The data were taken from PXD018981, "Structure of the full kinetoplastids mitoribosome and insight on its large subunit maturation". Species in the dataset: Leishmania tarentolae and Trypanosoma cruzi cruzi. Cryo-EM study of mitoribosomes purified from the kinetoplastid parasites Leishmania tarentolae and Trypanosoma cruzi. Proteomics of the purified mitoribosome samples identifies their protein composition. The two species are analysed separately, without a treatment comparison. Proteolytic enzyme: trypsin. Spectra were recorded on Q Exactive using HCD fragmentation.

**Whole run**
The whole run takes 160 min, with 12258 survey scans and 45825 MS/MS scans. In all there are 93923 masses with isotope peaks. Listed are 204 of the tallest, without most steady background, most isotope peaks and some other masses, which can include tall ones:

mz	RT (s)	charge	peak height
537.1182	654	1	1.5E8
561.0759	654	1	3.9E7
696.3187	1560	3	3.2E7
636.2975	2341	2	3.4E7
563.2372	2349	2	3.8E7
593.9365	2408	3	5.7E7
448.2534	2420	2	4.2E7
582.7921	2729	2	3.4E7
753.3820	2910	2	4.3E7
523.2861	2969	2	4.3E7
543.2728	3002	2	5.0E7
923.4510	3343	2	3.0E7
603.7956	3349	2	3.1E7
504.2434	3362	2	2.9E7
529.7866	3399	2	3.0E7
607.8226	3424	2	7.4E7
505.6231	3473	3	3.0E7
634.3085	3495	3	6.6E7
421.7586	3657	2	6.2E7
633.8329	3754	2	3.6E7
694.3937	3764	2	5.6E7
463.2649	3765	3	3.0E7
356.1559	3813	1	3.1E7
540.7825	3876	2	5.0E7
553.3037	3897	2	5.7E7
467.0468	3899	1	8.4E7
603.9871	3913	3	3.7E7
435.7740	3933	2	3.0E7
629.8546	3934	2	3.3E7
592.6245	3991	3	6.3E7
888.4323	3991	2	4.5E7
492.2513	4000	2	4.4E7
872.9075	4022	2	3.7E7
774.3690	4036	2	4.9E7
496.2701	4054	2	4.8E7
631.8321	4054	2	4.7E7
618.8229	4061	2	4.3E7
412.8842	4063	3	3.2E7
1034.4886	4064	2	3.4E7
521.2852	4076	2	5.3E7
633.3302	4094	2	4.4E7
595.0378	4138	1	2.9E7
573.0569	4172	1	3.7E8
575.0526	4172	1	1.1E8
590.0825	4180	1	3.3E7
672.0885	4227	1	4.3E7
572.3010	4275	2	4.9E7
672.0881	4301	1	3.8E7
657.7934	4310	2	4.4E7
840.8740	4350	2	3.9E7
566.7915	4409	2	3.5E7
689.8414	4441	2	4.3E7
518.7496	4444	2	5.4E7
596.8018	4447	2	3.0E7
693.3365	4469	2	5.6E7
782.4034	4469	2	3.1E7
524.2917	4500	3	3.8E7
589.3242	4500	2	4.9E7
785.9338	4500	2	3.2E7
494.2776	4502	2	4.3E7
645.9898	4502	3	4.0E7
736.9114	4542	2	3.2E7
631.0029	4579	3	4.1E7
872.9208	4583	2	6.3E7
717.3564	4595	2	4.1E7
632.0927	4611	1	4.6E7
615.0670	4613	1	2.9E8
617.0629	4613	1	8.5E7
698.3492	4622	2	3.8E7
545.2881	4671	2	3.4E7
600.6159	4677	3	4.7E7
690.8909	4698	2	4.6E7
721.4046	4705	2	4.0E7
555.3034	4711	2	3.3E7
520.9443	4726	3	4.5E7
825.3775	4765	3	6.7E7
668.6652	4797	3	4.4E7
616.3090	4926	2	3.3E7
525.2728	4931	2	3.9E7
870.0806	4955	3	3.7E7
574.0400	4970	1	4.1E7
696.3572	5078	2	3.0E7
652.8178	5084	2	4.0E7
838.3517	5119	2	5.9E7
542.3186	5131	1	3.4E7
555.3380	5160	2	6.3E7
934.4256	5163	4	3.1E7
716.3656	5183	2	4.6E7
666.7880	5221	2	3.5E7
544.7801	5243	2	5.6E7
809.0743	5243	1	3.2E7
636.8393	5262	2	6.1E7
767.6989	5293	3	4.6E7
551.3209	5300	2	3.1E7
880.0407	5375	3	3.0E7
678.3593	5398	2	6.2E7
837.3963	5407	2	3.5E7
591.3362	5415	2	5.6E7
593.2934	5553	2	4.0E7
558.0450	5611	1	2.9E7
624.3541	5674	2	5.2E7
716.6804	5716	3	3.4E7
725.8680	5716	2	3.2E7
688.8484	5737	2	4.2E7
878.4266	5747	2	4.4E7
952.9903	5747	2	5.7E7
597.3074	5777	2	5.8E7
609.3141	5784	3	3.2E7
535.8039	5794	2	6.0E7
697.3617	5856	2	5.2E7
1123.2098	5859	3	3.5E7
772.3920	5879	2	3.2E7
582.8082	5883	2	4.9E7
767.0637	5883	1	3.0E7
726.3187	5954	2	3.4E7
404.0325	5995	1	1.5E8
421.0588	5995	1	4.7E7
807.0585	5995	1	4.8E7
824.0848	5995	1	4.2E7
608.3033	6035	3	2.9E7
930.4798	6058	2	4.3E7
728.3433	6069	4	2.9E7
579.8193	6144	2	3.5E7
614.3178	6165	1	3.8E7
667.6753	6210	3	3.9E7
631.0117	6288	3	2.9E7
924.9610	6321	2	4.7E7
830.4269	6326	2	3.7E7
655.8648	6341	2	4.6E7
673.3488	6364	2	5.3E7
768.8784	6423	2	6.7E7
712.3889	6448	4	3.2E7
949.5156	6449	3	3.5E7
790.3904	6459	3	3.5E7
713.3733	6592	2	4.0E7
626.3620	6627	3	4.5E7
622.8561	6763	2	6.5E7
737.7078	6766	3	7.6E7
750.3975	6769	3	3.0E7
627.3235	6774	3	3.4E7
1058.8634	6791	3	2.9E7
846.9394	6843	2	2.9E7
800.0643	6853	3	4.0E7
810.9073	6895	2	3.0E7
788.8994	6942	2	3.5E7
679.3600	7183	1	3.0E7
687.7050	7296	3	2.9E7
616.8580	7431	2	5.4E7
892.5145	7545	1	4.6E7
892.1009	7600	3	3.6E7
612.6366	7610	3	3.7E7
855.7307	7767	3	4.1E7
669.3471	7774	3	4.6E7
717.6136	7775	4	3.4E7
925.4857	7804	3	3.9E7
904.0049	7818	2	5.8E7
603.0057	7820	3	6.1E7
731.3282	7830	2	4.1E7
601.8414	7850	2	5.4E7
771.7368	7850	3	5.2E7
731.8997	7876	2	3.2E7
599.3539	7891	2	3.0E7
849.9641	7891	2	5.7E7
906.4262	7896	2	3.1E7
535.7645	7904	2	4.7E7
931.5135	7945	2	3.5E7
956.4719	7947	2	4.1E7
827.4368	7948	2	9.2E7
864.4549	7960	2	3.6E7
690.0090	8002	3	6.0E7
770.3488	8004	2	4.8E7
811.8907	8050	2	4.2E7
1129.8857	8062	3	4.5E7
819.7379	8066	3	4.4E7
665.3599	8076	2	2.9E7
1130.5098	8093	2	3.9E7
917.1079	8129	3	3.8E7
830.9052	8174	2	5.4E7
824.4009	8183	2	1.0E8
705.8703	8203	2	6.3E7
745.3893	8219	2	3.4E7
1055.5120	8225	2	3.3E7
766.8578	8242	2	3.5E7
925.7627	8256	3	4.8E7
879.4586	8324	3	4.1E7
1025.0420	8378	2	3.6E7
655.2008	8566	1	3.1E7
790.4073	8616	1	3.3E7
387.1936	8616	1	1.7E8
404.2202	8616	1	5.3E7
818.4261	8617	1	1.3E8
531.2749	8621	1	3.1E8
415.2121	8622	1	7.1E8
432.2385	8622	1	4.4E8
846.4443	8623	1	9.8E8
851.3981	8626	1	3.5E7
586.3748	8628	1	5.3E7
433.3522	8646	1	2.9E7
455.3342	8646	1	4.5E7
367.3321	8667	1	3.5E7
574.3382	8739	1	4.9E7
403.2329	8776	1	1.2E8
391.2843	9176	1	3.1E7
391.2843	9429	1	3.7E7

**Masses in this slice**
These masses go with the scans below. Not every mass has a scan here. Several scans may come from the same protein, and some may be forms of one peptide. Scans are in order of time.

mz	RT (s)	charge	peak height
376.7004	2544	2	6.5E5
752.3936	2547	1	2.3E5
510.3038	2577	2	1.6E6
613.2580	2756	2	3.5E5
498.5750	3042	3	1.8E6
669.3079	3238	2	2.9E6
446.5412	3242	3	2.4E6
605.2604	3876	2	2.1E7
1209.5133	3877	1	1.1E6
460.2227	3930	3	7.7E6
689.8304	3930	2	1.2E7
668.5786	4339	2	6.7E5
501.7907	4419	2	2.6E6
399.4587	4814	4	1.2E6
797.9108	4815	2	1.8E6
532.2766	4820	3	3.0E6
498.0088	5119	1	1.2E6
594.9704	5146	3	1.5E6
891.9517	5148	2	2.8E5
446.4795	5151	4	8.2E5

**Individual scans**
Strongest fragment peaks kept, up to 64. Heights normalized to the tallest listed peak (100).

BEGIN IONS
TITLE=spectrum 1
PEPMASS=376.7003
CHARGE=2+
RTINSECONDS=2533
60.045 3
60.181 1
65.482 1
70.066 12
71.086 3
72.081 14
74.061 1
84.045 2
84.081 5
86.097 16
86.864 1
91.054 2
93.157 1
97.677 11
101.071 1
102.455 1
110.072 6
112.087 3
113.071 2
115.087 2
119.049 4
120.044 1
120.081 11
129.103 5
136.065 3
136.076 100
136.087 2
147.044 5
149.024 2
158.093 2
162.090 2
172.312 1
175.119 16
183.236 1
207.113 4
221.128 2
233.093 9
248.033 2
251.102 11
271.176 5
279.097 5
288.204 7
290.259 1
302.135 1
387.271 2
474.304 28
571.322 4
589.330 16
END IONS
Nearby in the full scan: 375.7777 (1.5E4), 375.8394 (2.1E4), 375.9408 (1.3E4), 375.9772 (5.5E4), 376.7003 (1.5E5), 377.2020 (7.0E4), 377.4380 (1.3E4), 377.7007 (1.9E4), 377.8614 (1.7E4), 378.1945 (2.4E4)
Assignments: y5 (474.304), y6 +D (589.330), b2 +YD (279.097), y1-H2O (129.103), y6-H2O (571.322), a2 (251.102), int. AAK (271.176), imm K-NH3 (84.081), imm Y (136.076)
Peptide: YDGAAKK 0.70
From: Surface protein-1 (Q94798, Trypanosoma cruzi), if the peptide is right

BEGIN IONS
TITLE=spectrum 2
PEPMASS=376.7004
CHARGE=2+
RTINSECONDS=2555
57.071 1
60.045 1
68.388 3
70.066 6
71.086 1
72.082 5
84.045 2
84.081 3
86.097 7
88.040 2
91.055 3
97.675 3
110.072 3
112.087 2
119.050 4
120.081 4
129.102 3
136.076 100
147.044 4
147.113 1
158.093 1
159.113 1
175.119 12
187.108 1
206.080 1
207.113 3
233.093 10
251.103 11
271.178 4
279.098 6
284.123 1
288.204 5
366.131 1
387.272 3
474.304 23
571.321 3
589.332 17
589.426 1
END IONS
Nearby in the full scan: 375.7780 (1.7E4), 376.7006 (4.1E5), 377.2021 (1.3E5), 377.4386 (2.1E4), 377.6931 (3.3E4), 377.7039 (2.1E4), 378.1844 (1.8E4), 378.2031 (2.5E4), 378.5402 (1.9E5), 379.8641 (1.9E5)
Assignments: y1 +K (147.113), y5 (474.304), y6 +D (589.332), b2 +YD (279.098), y1-H2O (129.102), y6-H2O (571.321), a2 (251.103), int. AAK (271.178), imm K-NH3 (84.081), imm D (88.040), imm Y (136.076)
Peptide: YDGAAKK 0.85
From: Surface protein-1 (Q94798, Trypanosoma cruzi)

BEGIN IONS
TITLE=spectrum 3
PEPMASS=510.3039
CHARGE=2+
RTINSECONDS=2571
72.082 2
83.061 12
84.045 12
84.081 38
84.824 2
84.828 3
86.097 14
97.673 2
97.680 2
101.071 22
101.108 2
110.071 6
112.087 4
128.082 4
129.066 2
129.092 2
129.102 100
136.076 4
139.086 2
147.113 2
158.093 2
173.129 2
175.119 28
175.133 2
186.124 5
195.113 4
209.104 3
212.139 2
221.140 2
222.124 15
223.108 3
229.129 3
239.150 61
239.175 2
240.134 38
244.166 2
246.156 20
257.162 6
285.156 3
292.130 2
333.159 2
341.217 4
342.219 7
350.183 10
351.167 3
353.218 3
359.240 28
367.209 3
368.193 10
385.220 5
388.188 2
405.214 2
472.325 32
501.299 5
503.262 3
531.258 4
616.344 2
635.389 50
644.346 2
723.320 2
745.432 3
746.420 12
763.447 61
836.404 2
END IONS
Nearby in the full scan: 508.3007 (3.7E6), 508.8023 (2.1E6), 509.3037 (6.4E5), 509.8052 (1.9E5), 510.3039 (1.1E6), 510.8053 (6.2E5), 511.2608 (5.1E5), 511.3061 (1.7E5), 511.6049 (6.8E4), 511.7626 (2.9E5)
Assignments: y1 +R (175.119), y2 +A (246.156), y3 +L (359.240), y4 +L (472.325), y5 +Y (635.389), y6 +Q (763.447), b2 +QK (257.162), b3 +Q (385.220), y1-NH3 (158.093), y2-NH3 (229.129), y6-NH3 (746.420), b2-H2O (239.150), b2-NH3 (240.134), b3-H2O (367.209), b3-NH3 (368.193), b4-NH3 (531.258), b5-NH3 (644.346), a1 (101.071), prec-H2O 2+ (501.299), int. QY (292.130), int. QYL (405.214), imm Q-NH3 (84.045), imm K-NH3 (84.081), imm L/I (86.097), imm K (101.108), imm R-NH3 (112.087), imm Y (136.076)
Peptide: QKQYLLAR 0.99
From: Small ribosomal subunit protein mS29 (LtaPh_1200400, A0A640KGW8)

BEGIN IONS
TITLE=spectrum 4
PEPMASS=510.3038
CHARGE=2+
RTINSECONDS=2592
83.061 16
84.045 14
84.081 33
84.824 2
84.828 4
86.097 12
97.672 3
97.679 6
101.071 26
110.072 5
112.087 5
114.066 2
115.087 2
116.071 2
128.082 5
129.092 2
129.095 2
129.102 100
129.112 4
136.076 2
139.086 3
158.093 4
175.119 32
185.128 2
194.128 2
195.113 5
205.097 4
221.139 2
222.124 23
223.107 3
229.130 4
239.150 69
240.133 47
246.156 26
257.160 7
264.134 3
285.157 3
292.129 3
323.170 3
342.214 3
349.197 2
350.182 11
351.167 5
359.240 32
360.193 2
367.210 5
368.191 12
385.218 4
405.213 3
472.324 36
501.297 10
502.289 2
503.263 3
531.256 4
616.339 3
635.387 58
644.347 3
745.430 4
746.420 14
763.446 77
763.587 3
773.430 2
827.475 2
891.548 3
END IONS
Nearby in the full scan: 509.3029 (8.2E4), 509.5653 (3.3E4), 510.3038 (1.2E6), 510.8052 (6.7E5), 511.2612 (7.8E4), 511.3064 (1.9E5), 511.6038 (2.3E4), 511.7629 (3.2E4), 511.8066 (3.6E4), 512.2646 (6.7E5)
The same precursor as scan 3 and at about the same time. The peaks in common include that scan's b2, b3, y1, y2, y3, y4, y5 and y6.
Assignments: y1 +R (175.119), y2 +A (246.156), y3 +L (359.240), y4 +L (472.324), y5 +Y (635.387), y6 +Q (763.446), y7 +K (891.548), b2 +QK (257.160), b3 +Q (385.218), y1-NH3 (158.093), y2-NH3 (229.130), y3-NH3 (342.214), y6-NH3 (746.420), b2-H2O (239.150), b2-NH3 (240.133), b3-H2O (367.210), b3-NH3 (368.191), b4-NH3 (531.256), b7-H2O (827.475), a1 (101.071), prec-H2O 2+ (501.297), int. LA (185.128), int. QY-CO (264.134), int. QY (292.129), int. QYL (405.213), imm Q-NH3 (84.045), imm K-NH3 (84.081), imm L/I (86.097), imm R-NH3 (112.087), imm R (129.112), imm Y (136.076)
Peptide: QKQYLLAR 0.99
From: Small ribosomal subunit protein mS29 (LtaPh_1200400, A0A640KGW8)

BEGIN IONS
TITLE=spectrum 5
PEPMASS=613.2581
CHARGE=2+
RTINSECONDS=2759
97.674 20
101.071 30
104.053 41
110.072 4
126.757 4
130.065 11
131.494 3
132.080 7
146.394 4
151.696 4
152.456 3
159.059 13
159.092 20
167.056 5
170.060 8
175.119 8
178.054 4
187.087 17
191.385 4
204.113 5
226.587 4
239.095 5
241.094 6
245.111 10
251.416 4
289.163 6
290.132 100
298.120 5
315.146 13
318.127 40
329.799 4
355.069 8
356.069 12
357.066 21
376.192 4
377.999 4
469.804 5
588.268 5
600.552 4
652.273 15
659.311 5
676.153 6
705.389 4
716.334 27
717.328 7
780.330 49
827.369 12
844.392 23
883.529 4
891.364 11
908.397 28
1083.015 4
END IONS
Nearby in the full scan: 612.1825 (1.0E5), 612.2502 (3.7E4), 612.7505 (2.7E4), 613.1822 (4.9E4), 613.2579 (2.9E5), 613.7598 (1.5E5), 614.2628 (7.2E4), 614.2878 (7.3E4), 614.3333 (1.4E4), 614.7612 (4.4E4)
Assignments: y1 +R (175.119), y2 +N (289.163), y3 +S (376.192), y5 +EM[Oxidation] (652.273), y7 +GA (780.330), y8 +Q (908.397), b2 +MW (318.127), y6-CH4SO (659.311), y7-CH4SO (716.334), y8-CH4SO (844.392), y8-NH3 (891.364), a2 (290.132), int. WQ (315.146), imm Q (101.071), imm M (104.053), imm W (159.092)
Peptide: MWQGAEM[Oxidation]SNR 0.99
From: Small ribosomal subunit protein mS29 (LtaPh_1200400, A0A640KGW8)

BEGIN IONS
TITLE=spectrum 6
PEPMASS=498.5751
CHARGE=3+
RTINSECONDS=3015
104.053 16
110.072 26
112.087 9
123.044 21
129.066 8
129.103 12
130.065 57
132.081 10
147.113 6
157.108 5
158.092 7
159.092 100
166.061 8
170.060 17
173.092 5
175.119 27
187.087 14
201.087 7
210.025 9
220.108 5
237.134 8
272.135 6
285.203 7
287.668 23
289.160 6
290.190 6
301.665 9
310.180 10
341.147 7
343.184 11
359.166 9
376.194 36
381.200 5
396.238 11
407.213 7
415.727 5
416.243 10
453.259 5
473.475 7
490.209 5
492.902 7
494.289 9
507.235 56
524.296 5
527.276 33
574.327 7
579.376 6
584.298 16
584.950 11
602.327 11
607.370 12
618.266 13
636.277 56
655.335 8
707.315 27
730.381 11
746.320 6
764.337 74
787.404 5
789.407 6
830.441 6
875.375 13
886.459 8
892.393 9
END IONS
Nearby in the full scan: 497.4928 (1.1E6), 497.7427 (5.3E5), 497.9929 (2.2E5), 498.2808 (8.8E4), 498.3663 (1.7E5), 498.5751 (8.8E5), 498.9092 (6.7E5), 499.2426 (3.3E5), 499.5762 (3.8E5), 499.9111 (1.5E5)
Compared with scan 5, this peptide measures about 268.20 Da heavier. Shared peaks include scan 5's y1, y2 and y3.
Assignments: y1 +R (175.119), y2 +N (289.160), y3 +S (376.194), y4 +M (507.235), y5 +E (636.277), y6 +A (707.315), y7 +G (764.337), y8 +Q (892.393), b2 +RK (285.203), b3 +M (416.243), b4 +W (602.327), b4 2+ (301.665), b5 +Q (730.381), b6 +G (787.404), y1-H2O (157.108), y1-NH3 (158.092), y2-NH3 (272.135), y3-NH3 (359.166), y4-NH3 (490.209), y5-H2O (618.266), y7-H2O (746.320), y8-NH3 (875.375), a4 (574.327), prec-NH3 3+ (492.902), int. GA (129.066), int. AE-CO (173.092), int. AE (201.087), imm M (104.053), imm R-NH3 (112.087), imm W (159.092)
Peptide: RKMWQGAEMSNR 0.99
From: Small ribosomal subunit protein mS29 (LtaPh_1200400, A0A640KGW8)

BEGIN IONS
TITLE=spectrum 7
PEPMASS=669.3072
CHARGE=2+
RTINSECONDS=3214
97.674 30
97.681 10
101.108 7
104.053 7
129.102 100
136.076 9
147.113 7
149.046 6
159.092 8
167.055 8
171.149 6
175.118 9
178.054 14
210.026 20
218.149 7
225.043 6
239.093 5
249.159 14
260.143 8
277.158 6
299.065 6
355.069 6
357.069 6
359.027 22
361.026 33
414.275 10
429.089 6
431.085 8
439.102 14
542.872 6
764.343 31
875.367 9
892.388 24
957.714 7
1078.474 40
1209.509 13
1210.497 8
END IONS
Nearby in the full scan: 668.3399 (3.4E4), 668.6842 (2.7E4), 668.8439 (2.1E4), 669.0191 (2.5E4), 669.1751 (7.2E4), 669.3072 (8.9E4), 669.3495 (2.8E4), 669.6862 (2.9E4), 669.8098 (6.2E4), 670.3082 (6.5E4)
Relative to scan 6, the neutral mass is about 156.10 Da lighter. Recurring here: scan 6's y1, y7 and y8. Moved by the same mass: scan 6's b3 to 260.143 (b2 here).
Assignments: y1 +R (175.118), y7 (764.343), y8 +Q (892.388), y9 +W (1078.474), y10 +M (1209.509), b2 +KM (260.143), y8-NH3 (875.367), a1 (101.108), imm M (104.053), imm W (159.092)
Peptide: KMWQGAEMSNR 0.99
From: Small ribosomal subunit protein mS29 (LtaPh_1200400, A0A640KGW8)

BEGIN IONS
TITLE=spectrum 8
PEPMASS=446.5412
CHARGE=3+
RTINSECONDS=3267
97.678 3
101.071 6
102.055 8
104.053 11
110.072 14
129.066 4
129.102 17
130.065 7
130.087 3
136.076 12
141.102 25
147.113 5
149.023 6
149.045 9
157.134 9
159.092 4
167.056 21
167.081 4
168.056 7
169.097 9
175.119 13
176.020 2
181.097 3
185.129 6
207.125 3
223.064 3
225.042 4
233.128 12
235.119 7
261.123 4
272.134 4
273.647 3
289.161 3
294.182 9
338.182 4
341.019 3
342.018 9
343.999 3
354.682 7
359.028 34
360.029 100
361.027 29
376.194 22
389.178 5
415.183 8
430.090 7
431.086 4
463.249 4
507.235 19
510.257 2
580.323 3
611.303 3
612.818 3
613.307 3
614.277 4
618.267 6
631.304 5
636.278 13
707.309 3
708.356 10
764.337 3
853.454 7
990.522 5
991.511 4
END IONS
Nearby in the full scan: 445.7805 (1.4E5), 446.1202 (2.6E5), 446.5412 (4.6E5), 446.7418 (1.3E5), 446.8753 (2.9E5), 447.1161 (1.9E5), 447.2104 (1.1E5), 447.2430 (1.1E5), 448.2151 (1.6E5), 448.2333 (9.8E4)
Compared with scan 6, this peptide measures about 156.10 Da lighter. The peaks in common include scan 6's y1, y2, y3, y4, y5, y6 and y7. Shifted by that mass: scan 6's b6 to 631.304 (b5 here).
Assignments: y1 +R (175.119), y2 +N (289.161), y3 +S (376.194), y4 +M (507.235), y5 +E (636.278), y6 +A (707.309), y7 +G (764.337), b5 (631.304), y2-NH3 (272.134), y5-H2O (618.267), b5-NH3 (614.277), imm Q (101.071), imm E (102.055), imm M (104.053), imm W (159.092)
Peptide: KMWQGAEMSNR 0.99
From: Small ribosomal subunit protein mS29 (LtaPh_1200400, A0A640KGW8)

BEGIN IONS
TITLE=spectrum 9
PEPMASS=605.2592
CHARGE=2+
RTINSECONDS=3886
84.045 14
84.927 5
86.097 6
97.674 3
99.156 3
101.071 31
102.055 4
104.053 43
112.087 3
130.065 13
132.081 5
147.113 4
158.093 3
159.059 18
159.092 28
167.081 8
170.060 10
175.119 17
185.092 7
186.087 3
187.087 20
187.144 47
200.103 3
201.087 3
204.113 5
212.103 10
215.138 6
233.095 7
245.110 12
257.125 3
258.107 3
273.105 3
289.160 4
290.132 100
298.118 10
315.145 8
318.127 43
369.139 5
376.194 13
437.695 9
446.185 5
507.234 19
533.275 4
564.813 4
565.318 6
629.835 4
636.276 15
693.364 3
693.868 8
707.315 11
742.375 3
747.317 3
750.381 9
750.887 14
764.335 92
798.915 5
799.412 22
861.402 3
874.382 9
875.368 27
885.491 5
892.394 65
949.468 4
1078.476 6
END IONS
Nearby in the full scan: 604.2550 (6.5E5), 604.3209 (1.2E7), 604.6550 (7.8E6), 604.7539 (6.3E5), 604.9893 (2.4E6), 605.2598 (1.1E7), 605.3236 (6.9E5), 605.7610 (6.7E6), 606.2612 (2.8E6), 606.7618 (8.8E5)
Compared with scan 5, this peptide measures about 16.00 Da lighter. Shared peaks include scan 5's b2, y1, y2 and y3. Shifted by that mass: scan 5's y5 to 636.276, y7 to 764.335, y8 to 892.394.
Assignments: y1 +R (175.119), y2 +N (289.160), y3 +S (376.194), y4 +M (507.234), y5 +E (636.276), y6 +A (707.315), y7 +G (764.335), y8 +Q (892.394), y9 +W (1078.476), b2 +MW (318.127), b3 +Q (446.185), y1-NH3 (158.093), y8-H2O (874.382), y8-NH3 (875.368), y8-H2O 2+ (437.695), a2 (290.132), int. QG (186.087), int. AE (201.087), int. QGA (257.125), int. GAE (258.107), int. WQ (315.145), imm E-H2O (84.045), imm Q (101.071), imm E (102.055), imm M (104.053), imm R-NH3 (112.087), imm W (159.092)
Peptide: MWQGAEMSNR 0.99
From: Small ribosomal subunit protein mS29 (LtaPh_1200400, A0A640KGW8)

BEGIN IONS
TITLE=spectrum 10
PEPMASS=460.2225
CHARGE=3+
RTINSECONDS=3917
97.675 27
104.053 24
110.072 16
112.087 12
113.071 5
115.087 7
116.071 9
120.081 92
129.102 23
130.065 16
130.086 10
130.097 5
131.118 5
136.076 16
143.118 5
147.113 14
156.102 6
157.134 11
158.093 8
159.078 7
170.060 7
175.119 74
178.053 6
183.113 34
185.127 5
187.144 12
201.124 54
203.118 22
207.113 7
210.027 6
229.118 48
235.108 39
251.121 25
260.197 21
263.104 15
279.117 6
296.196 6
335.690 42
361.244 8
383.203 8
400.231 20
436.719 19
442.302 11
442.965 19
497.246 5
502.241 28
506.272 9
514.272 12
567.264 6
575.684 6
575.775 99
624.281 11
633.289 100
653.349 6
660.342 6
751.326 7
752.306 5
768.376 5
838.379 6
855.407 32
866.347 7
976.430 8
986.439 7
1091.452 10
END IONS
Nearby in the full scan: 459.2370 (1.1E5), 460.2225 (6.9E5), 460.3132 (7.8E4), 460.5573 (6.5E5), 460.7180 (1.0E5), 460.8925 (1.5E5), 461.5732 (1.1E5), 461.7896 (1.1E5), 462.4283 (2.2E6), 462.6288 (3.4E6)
Assignments: y1 +R (175.119), y3 +PQ (400.231), y4 +N (514.272), y5 2+ +R (335.690), y7 2+ +SD (436.719), y8 2+ +M (502.241), y9 2+ +F (575.775), y10 2+ +D (633.289), b2 +ID (229.118), y1-NH3 (158.093), y3-NH3 (383.203), y4-NH3 (497.246), y5-NH3 (653.349), y6-NH3 (768.376), y7-NH3 (855.407), y8-NH3 (986.439), y9-NH3 2+ (567.264), y10-H2O 2+ (624.281), a2 (201.124), int. DF-CO (235.108), int. FM-CO (251.121), int. DF (263.104), int. FM (279.117), imm M (104.053), imm R-NH3 (112.087), imm F (120.081)
Peptide: IDFMSDRNPQR 0.99
From: Small ribosomal subunit protein mS29 (LtaPh_1200400, A0A640KGW8)

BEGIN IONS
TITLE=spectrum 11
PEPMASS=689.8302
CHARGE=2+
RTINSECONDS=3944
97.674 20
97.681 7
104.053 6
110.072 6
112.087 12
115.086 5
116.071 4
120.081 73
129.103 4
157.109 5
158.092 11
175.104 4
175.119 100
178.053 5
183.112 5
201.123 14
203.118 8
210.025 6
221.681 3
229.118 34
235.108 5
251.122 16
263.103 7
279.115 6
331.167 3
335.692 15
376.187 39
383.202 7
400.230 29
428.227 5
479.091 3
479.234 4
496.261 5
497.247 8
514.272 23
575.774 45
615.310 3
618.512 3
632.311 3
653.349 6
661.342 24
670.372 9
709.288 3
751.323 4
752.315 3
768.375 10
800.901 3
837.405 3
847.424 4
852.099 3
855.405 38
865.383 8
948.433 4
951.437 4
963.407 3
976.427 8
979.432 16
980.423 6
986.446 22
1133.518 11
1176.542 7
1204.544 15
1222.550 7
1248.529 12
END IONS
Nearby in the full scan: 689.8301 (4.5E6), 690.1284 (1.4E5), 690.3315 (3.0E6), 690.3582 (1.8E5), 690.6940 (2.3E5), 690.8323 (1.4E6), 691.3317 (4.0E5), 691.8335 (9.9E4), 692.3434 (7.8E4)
The same neutral mass as scan 10, in a different charge state and at about the same time. Shared peaks include scan 10's b2, y1, y3, y4, y5 2+ and y9 2+.
Assignments: y1 +R (175.119), y3 +PQ (400.230), y4 +N (514.272), y5 +R (670.372), y5 2+ (335.692), y9 2+ (575.774), b2 +ID (229.118), b3 +F (376.187), b6 +MSD (709.288), b7 +R (865.383), b8 +N (979.432), b10 +PQ (1204.544), y1-H2O (157.109), y1-NH3 (158.092), y3-NH3 (383.202), y4-H2O (496.261), y4-NH3 (497.247), y5-NH3 (653.349), y6-NH3 (768.375), y7-NH3 (855.405), y8-NH3 (986.446), y9-NH3 (1133.518), y10-NH3 (1248.529), a2 (201.123), a8 (951.437), a10 (1176.542), int. DF-CO (235.108), int. FM-CO (251.122), int. DF (263.103), int. FM (279.115), imm M (104.053), imm R-NH3 (112.087), imm F (120.081)
Peptide: IDFMSDRNPQR 0.99
From: Small ribosomal subunit protein mS29 (LtaPh_1200400, A0A640KGW8)

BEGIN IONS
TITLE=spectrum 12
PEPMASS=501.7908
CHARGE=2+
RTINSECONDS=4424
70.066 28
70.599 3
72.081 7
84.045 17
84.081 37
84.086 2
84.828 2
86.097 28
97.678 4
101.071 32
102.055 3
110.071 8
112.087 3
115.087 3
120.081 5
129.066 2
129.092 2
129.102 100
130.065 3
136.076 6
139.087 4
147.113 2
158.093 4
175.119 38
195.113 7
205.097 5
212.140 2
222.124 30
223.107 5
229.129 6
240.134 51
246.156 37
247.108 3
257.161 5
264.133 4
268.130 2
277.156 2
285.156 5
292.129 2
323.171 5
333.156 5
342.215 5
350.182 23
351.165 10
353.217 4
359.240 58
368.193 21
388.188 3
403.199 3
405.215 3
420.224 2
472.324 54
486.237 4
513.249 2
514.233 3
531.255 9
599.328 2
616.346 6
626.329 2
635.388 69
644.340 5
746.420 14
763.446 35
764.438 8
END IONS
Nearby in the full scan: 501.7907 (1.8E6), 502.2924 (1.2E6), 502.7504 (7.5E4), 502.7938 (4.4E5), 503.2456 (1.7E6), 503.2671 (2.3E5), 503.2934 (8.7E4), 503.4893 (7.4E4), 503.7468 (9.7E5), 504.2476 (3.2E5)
Against scan 4, this peptide measures about 17.03 Da lighter. The peaks in common include scan 4's y1, y2, y3, y4, y5 and y6. Shifted by that mass: that scan's b2 to 240.134, b3 to 368.193.
Assignments: y1 +R (175.119), y2 +A (246.156), y3 +L (359.240), y4 +L (472.324), y5 +Y (635.388), y6 +Q (763.446), b2 +[Gln->pyro-Glu]-QK (240.134), b3 +Q (368.193), b4 +Y (531.255), b5 +L (644.340), y1-NH3 (158.093), y2-NH3 (229.129), y3-NH3 (342.215), y6-NH3 (746.420), b2-H2O (222.124), b2-NH3 (223.107), b3-H2O (350.182), b3-NH3 (351.165), b4-H2O (513.249), b4-NH3 (514.233), b5-H2O (626.329), a1 (84.045), a2 (212.140), a5 (616.346), int. KQ (257.161), int. QY-CO (264.133), int. YL (277.156), int. QY (292.129), int. QYL (405.215), int. KQY (420.224), imm K-NH3 (84.081), imm L/I (86.097), imm Q (101.071), imm R-NH3 (112.087), imm Y (136.076)
Peptide: [Gln->pyro-Glu]-QKQYLLAR 0.99
From: Small ribosomal subunit protein mS29 (LtaPh_1200400, A0A640KGW8)

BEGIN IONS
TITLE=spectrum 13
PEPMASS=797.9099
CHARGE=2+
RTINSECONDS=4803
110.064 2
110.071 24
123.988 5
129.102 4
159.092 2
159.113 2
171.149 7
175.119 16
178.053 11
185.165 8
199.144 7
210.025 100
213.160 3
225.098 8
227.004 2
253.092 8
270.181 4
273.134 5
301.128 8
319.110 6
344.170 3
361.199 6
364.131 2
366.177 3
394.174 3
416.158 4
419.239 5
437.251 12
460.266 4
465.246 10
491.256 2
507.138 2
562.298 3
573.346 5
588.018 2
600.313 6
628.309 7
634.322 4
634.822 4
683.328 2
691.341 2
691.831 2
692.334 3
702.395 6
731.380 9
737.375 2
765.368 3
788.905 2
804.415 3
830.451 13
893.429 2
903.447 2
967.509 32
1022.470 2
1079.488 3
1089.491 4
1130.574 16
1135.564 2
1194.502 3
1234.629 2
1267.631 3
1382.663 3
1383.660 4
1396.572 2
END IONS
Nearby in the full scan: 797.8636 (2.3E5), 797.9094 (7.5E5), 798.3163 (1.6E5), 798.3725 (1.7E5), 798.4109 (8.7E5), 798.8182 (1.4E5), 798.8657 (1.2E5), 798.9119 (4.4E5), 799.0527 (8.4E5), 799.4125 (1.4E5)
Assignments: y1 +R (175.119), y2 +W (361.199), y3 +V (460.266), y4 +L (573.346), y5 +E (702.395), y6 +Q (830.451), y7 +H (967.509), y8 +Y (1130.574), y9 +H (1267.631), y9 2+ (634.322), y10 +D (1382.663), y10 2+ (691.831), b2 +VI (213.160), b4 +DH (465.246), b5 +Y (628.309), b6 +H (765.368), b7 +Q (893.429), b8 +E (1022.470), b9 +L (1135.564), b10 +V (1234.629), y2-NH3 (344.170), y10-NH3 2+ (683.328), a2 (185.165), a4 (437.251), a5 (600.313), a6 (737.375), prec-H2O 2+ (788.905), int. DH-CO (225.098), int. DH (253.092), int. HY-CO (273.134), int. HY (301.128), int. IDH (366.177), int. DHY (416.158), imm H (110.071), imm W (159.092), y9 2+ M+1 (634.822), y10 2+ M+1 (692.334), y10 M+1 (1383.660)
Peptide: VIDHYHQELVWR 0.99
From: Small ribosomal subunit protein mS29 (LtaPh_1200400, A0A640KGW8)

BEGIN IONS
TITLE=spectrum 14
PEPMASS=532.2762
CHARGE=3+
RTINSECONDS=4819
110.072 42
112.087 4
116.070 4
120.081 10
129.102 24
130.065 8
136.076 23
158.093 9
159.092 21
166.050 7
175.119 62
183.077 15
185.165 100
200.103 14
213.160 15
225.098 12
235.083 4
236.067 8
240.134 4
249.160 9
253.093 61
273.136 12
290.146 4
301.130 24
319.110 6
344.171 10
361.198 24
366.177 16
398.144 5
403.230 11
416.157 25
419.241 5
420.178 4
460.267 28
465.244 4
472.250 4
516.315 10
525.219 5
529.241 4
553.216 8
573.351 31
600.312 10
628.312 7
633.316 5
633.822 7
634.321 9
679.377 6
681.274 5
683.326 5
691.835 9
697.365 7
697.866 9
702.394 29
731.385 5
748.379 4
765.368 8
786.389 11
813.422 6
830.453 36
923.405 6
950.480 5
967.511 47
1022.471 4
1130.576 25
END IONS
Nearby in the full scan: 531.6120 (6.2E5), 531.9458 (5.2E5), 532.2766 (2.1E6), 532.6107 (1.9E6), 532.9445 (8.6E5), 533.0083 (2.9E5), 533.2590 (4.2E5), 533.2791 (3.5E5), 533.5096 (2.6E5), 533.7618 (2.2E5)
Same neutral mass as scan 13, at another charge and at about the same time. Recurring here: that scan's y3, y4, y5, y6, y7, y8, y9 2+ and y10 2+.
Assignments: y1 +R (175.119), y2 +W (361.198), y3 +V (460.267), y4 +L (573.351), y5 +E (702.394), y6 +Q (830.453), y7 +H (967.511), y8 +Y (1130.576), y9 2+ +H (634.321), y10 2+ +D (691.835), y11 2+ +I (748.379), b2 +VI (213.160), b4 +DH (465.244), b5 +Y (628.312), b6 +H (765.368), b8 +QE (1022.471), y1-NH3 (158.093), y2-NH3 (344.171), y6-NH3 (813.422), y7-NH3 (950.480), y10-NH3 2+ (683.326), a2 (185.165), a5 (600.312), int. DH-CO (225.098), int. DH (253.093), int. HY-CO (273.136), int. HY (301.130), int. IDH (366.177), int. DHY (416.157), int. IDHY (529.241), int. DHYH (553.216), imm H (110.072), imm R-NH3 (112.087), imm Y (136.076), imm W (159.092)
Peptide: VIDHYHQELVWR 0.99
From: Small ribosomal subunit protein mS29 (LtaPh_1200400, A0A640KGW8)

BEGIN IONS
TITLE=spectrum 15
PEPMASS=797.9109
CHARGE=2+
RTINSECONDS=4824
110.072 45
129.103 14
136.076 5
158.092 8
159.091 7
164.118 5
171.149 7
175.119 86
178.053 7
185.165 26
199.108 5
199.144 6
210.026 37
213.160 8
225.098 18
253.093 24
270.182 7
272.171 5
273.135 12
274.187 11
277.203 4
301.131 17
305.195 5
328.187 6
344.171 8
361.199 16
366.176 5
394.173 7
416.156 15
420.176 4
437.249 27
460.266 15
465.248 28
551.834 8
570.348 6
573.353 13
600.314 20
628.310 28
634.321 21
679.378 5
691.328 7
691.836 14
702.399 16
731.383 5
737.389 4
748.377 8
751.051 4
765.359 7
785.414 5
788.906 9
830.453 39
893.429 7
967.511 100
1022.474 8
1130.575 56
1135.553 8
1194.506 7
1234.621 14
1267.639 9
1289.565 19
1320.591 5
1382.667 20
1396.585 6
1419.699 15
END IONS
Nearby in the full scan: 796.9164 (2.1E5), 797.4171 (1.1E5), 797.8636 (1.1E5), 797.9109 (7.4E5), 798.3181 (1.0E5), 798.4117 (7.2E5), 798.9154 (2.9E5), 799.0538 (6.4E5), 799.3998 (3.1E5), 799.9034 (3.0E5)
The same neutral mass as scan 14, at another charge and at about the same time. The peaks in common include that scan's y4, y5, y6, y7, y8, y9 2+, y10 2+ and y11 2+.
Assignments: y1 +R (175.119), y2 +W (361.199), y3 +V (460.266), y4 +L (573.353), y5 +E (702.399), y6 +Q (830.453), y7 +H (967.511), y8 +Y (1130.575), y9 +H (1267.639), y9 2+ (634.321), y10 +D (1382.667), y10 2+ (691.836), y11 2+ +I (748.377), b2 +VI (213.160), b3 +D (328.187), b4 +H (465.248), b5 +Y (628.310), b7 +HQ (893.429), b8 +E (1022.474), b9 +L (1135.553), b10 +V (1234.621), y1-NH3 (158.092), y2-NH3 (344.171), a2 (185.165), a4 (437.249), a5 (600.314), prec-H2O 2+ (788.906), int. DH-CO (225.098), int. DH (253.093), int. HY-CO (273.135), int. HY (301.131), int. IDH (366.176), int. DHY (416.156), imm H (110.072), imm Y (136.076), imm W (159.091)
Peptide: VIDHYHQELVWR 0.99
From: Small ribosomal subunit protein mS29 (LtaPh_1200400, A0A640KGW8)

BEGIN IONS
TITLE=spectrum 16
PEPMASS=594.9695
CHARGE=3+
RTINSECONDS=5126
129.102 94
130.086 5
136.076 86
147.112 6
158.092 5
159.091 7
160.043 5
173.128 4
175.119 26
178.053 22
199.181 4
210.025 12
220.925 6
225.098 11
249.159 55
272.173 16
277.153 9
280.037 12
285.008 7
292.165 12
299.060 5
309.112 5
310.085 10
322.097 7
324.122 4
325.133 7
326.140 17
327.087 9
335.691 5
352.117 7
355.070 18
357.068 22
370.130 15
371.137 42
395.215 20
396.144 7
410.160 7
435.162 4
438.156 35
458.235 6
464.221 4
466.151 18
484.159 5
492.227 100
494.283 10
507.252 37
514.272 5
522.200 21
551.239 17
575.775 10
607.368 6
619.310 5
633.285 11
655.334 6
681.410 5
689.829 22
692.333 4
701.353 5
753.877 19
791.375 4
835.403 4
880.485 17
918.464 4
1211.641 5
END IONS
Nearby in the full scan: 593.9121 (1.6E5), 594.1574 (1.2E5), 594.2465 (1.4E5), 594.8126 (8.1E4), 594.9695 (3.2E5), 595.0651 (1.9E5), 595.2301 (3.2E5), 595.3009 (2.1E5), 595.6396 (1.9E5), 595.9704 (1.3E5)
Relative to scan 11, the neutral mass is about 404.24 Da heavier. Shared peaks include that scan's y1, y4, y5 2+ and y9 2+.
Assignments: y1 +R (175.119), y4 +NPQ (514.272), y5 2+ +R (335.691), y9 2+ (575.775), y10 2+ +D (633.285), y11 2+ +I (689.829), y12 2+ +K (753.877), y13 2+ +Y (835.403), b2 +LY (277.153), b11 2+ (692.333), y1-NH3 (158.092), a2 (249.159), imm Y (136.076)
Peptide: LYKIDFMSDRNPQR 0.99
From: Small ribosomal subunit protein mS29 (LtaPh_1200400, A0A640KGW8)

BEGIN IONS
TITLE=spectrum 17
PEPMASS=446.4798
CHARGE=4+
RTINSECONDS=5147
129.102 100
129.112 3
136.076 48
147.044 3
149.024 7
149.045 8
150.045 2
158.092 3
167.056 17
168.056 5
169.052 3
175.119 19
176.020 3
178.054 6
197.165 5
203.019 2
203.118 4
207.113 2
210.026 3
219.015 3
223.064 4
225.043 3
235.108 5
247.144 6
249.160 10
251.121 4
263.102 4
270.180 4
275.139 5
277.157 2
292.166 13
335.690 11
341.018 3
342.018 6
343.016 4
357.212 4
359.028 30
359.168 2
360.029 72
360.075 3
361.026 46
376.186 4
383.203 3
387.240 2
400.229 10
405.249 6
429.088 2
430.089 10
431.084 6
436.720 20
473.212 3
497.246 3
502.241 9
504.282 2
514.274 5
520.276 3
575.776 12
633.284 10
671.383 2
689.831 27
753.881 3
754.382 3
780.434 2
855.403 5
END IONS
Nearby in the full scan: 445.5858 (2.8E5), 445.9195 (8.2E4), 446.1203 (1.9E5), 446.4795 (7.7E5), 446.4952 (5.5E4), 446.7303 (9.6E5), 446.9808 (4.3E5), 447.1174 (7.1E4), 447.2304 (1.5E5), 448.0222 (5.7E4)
The same neutral mass as scan 16, at another charge and at about the same time. The peaks in common include scan 16's b2, y1, y4, y5 2+, y9 2+, y10 2+, y11 2+ and y12 2+.
Assignments: y1 +R (175.119), y3 +PQ (400.229), y4 +N (514.274), y5 2+ +R (335.690), y7 2+ +SD (436.720), y8 2+ +M (502.241), y9 2+ +F (575.776), y10 2+ +D (633.284), y11 2+ +I (689.831), y12 2+ +K (753.881), b2 +LY (277.157), b3 +K (405.249), b6 +IDF (780.434), y1-NH3 (158.092), y3-NH3 (383.203), y4-NH3 (497.246), y7-NH3 (855.403), b3-H2O (387.240), a2 (249.160), int. KID (357.212), int. SDR (359.168), int. IDF (376.186), int. SDRN (473.212), int. KIDF (504.282), int. YKID (520.276), imm R (129.112), imm Y (136.076), y12 2+ M+1 (754.382)
Peptide: LYKIDFMSDRNPQR 0.99
From: Small ribosomal subunit protein mS29 (LtaPh_1200400, A0A640KGW8)

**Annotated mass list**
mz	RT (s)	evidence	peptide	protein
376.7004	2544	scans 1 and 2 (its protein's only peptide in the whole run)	YDGAAKK	Surface protein-1 (Q94798) (rests on one peptide)
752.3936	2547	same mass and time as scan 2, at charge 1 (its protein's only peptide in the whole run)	YDGAAKK	Surface protein-1 (Q94798) (rests on one peptide)
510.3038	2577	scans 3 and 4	QKQYLLAR	Small ribosomal subunit protein mS29 (A0A640KGW8)
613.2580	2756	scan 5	MWQGAEM[Oxidation]SNR	Small ribosomal subunit protein mS29 (A0A640KGW8)
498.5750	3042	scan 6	RKMWQGAEMSNR	Small ribosomal subunit protein mS29 (A0A640KGW8)
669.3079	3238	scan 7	KMWQGAEMSNR	Small ribosomal subunit protein mS29 (A0A640KGW8)
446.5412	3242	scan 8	KMWQGAEMSNR	Small ribosomal subunit protein mS29 (A0A640KGW8)
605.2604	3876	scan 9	MWQGAEMSNR	Small ribosomal subunit protein mS29 (A0A640KGW8)
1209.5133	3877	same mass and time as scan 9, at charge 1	MWQGAEMSNR	Small ribosomal subunit protein mS29 (A0A640KGW8)
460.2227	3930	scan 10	IDFMSDRNPQR	Small ribosomal subunit protein mS29 (A0A640KGW8)
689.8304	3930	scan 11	IDFMSDRNPQR	Small ribosomal subunit protein mS29 (A0A640KGW8)
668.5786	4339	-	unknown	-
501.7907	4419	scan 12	[Gln->pyro-Glu]-QKQYLLAR	Small ribosomal subunit protein mS29 (A0A640KGW8)
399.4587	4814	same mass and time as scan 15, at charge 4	VIDHYHQELVWR	Small ribosomal subunit protein mS29 (A0A640KGW8)
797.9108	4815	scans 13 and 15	VIDHYHQELVWR	Small ribosomal subunit protein mS29 (A0A640KGW8)
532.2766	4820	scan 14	VIDHYHQELVWR	Small ribosomal subunit protein mS29 (A0A640KGW8)
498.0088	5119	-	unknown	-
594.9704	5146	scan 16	LYKIDFMSDRNPQR	Small ribosomal subunit protein mS29 (A0A640KGW8)
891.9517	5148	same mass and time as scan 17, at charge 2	LYKIDFMSDRNPQR	Small ribosomal subunit protein mS29 (A0A640KGW8)
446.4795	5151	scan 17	LYKIDFMSDRNPQR	Small ribosomal subunit protein mS29 (A0A640KGW8)

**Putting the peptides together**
- Scans 3, 4, 5, 6, 7, 8, 9, 10, 11, 12, 13, 14, 15, 16 and 17: 7 peptides of Small ribosomal subunit protein mS29 (LtaPh_1200400, A0A640KGW8). These scans cover residues 443-468 and 476-495 of its 500 residues.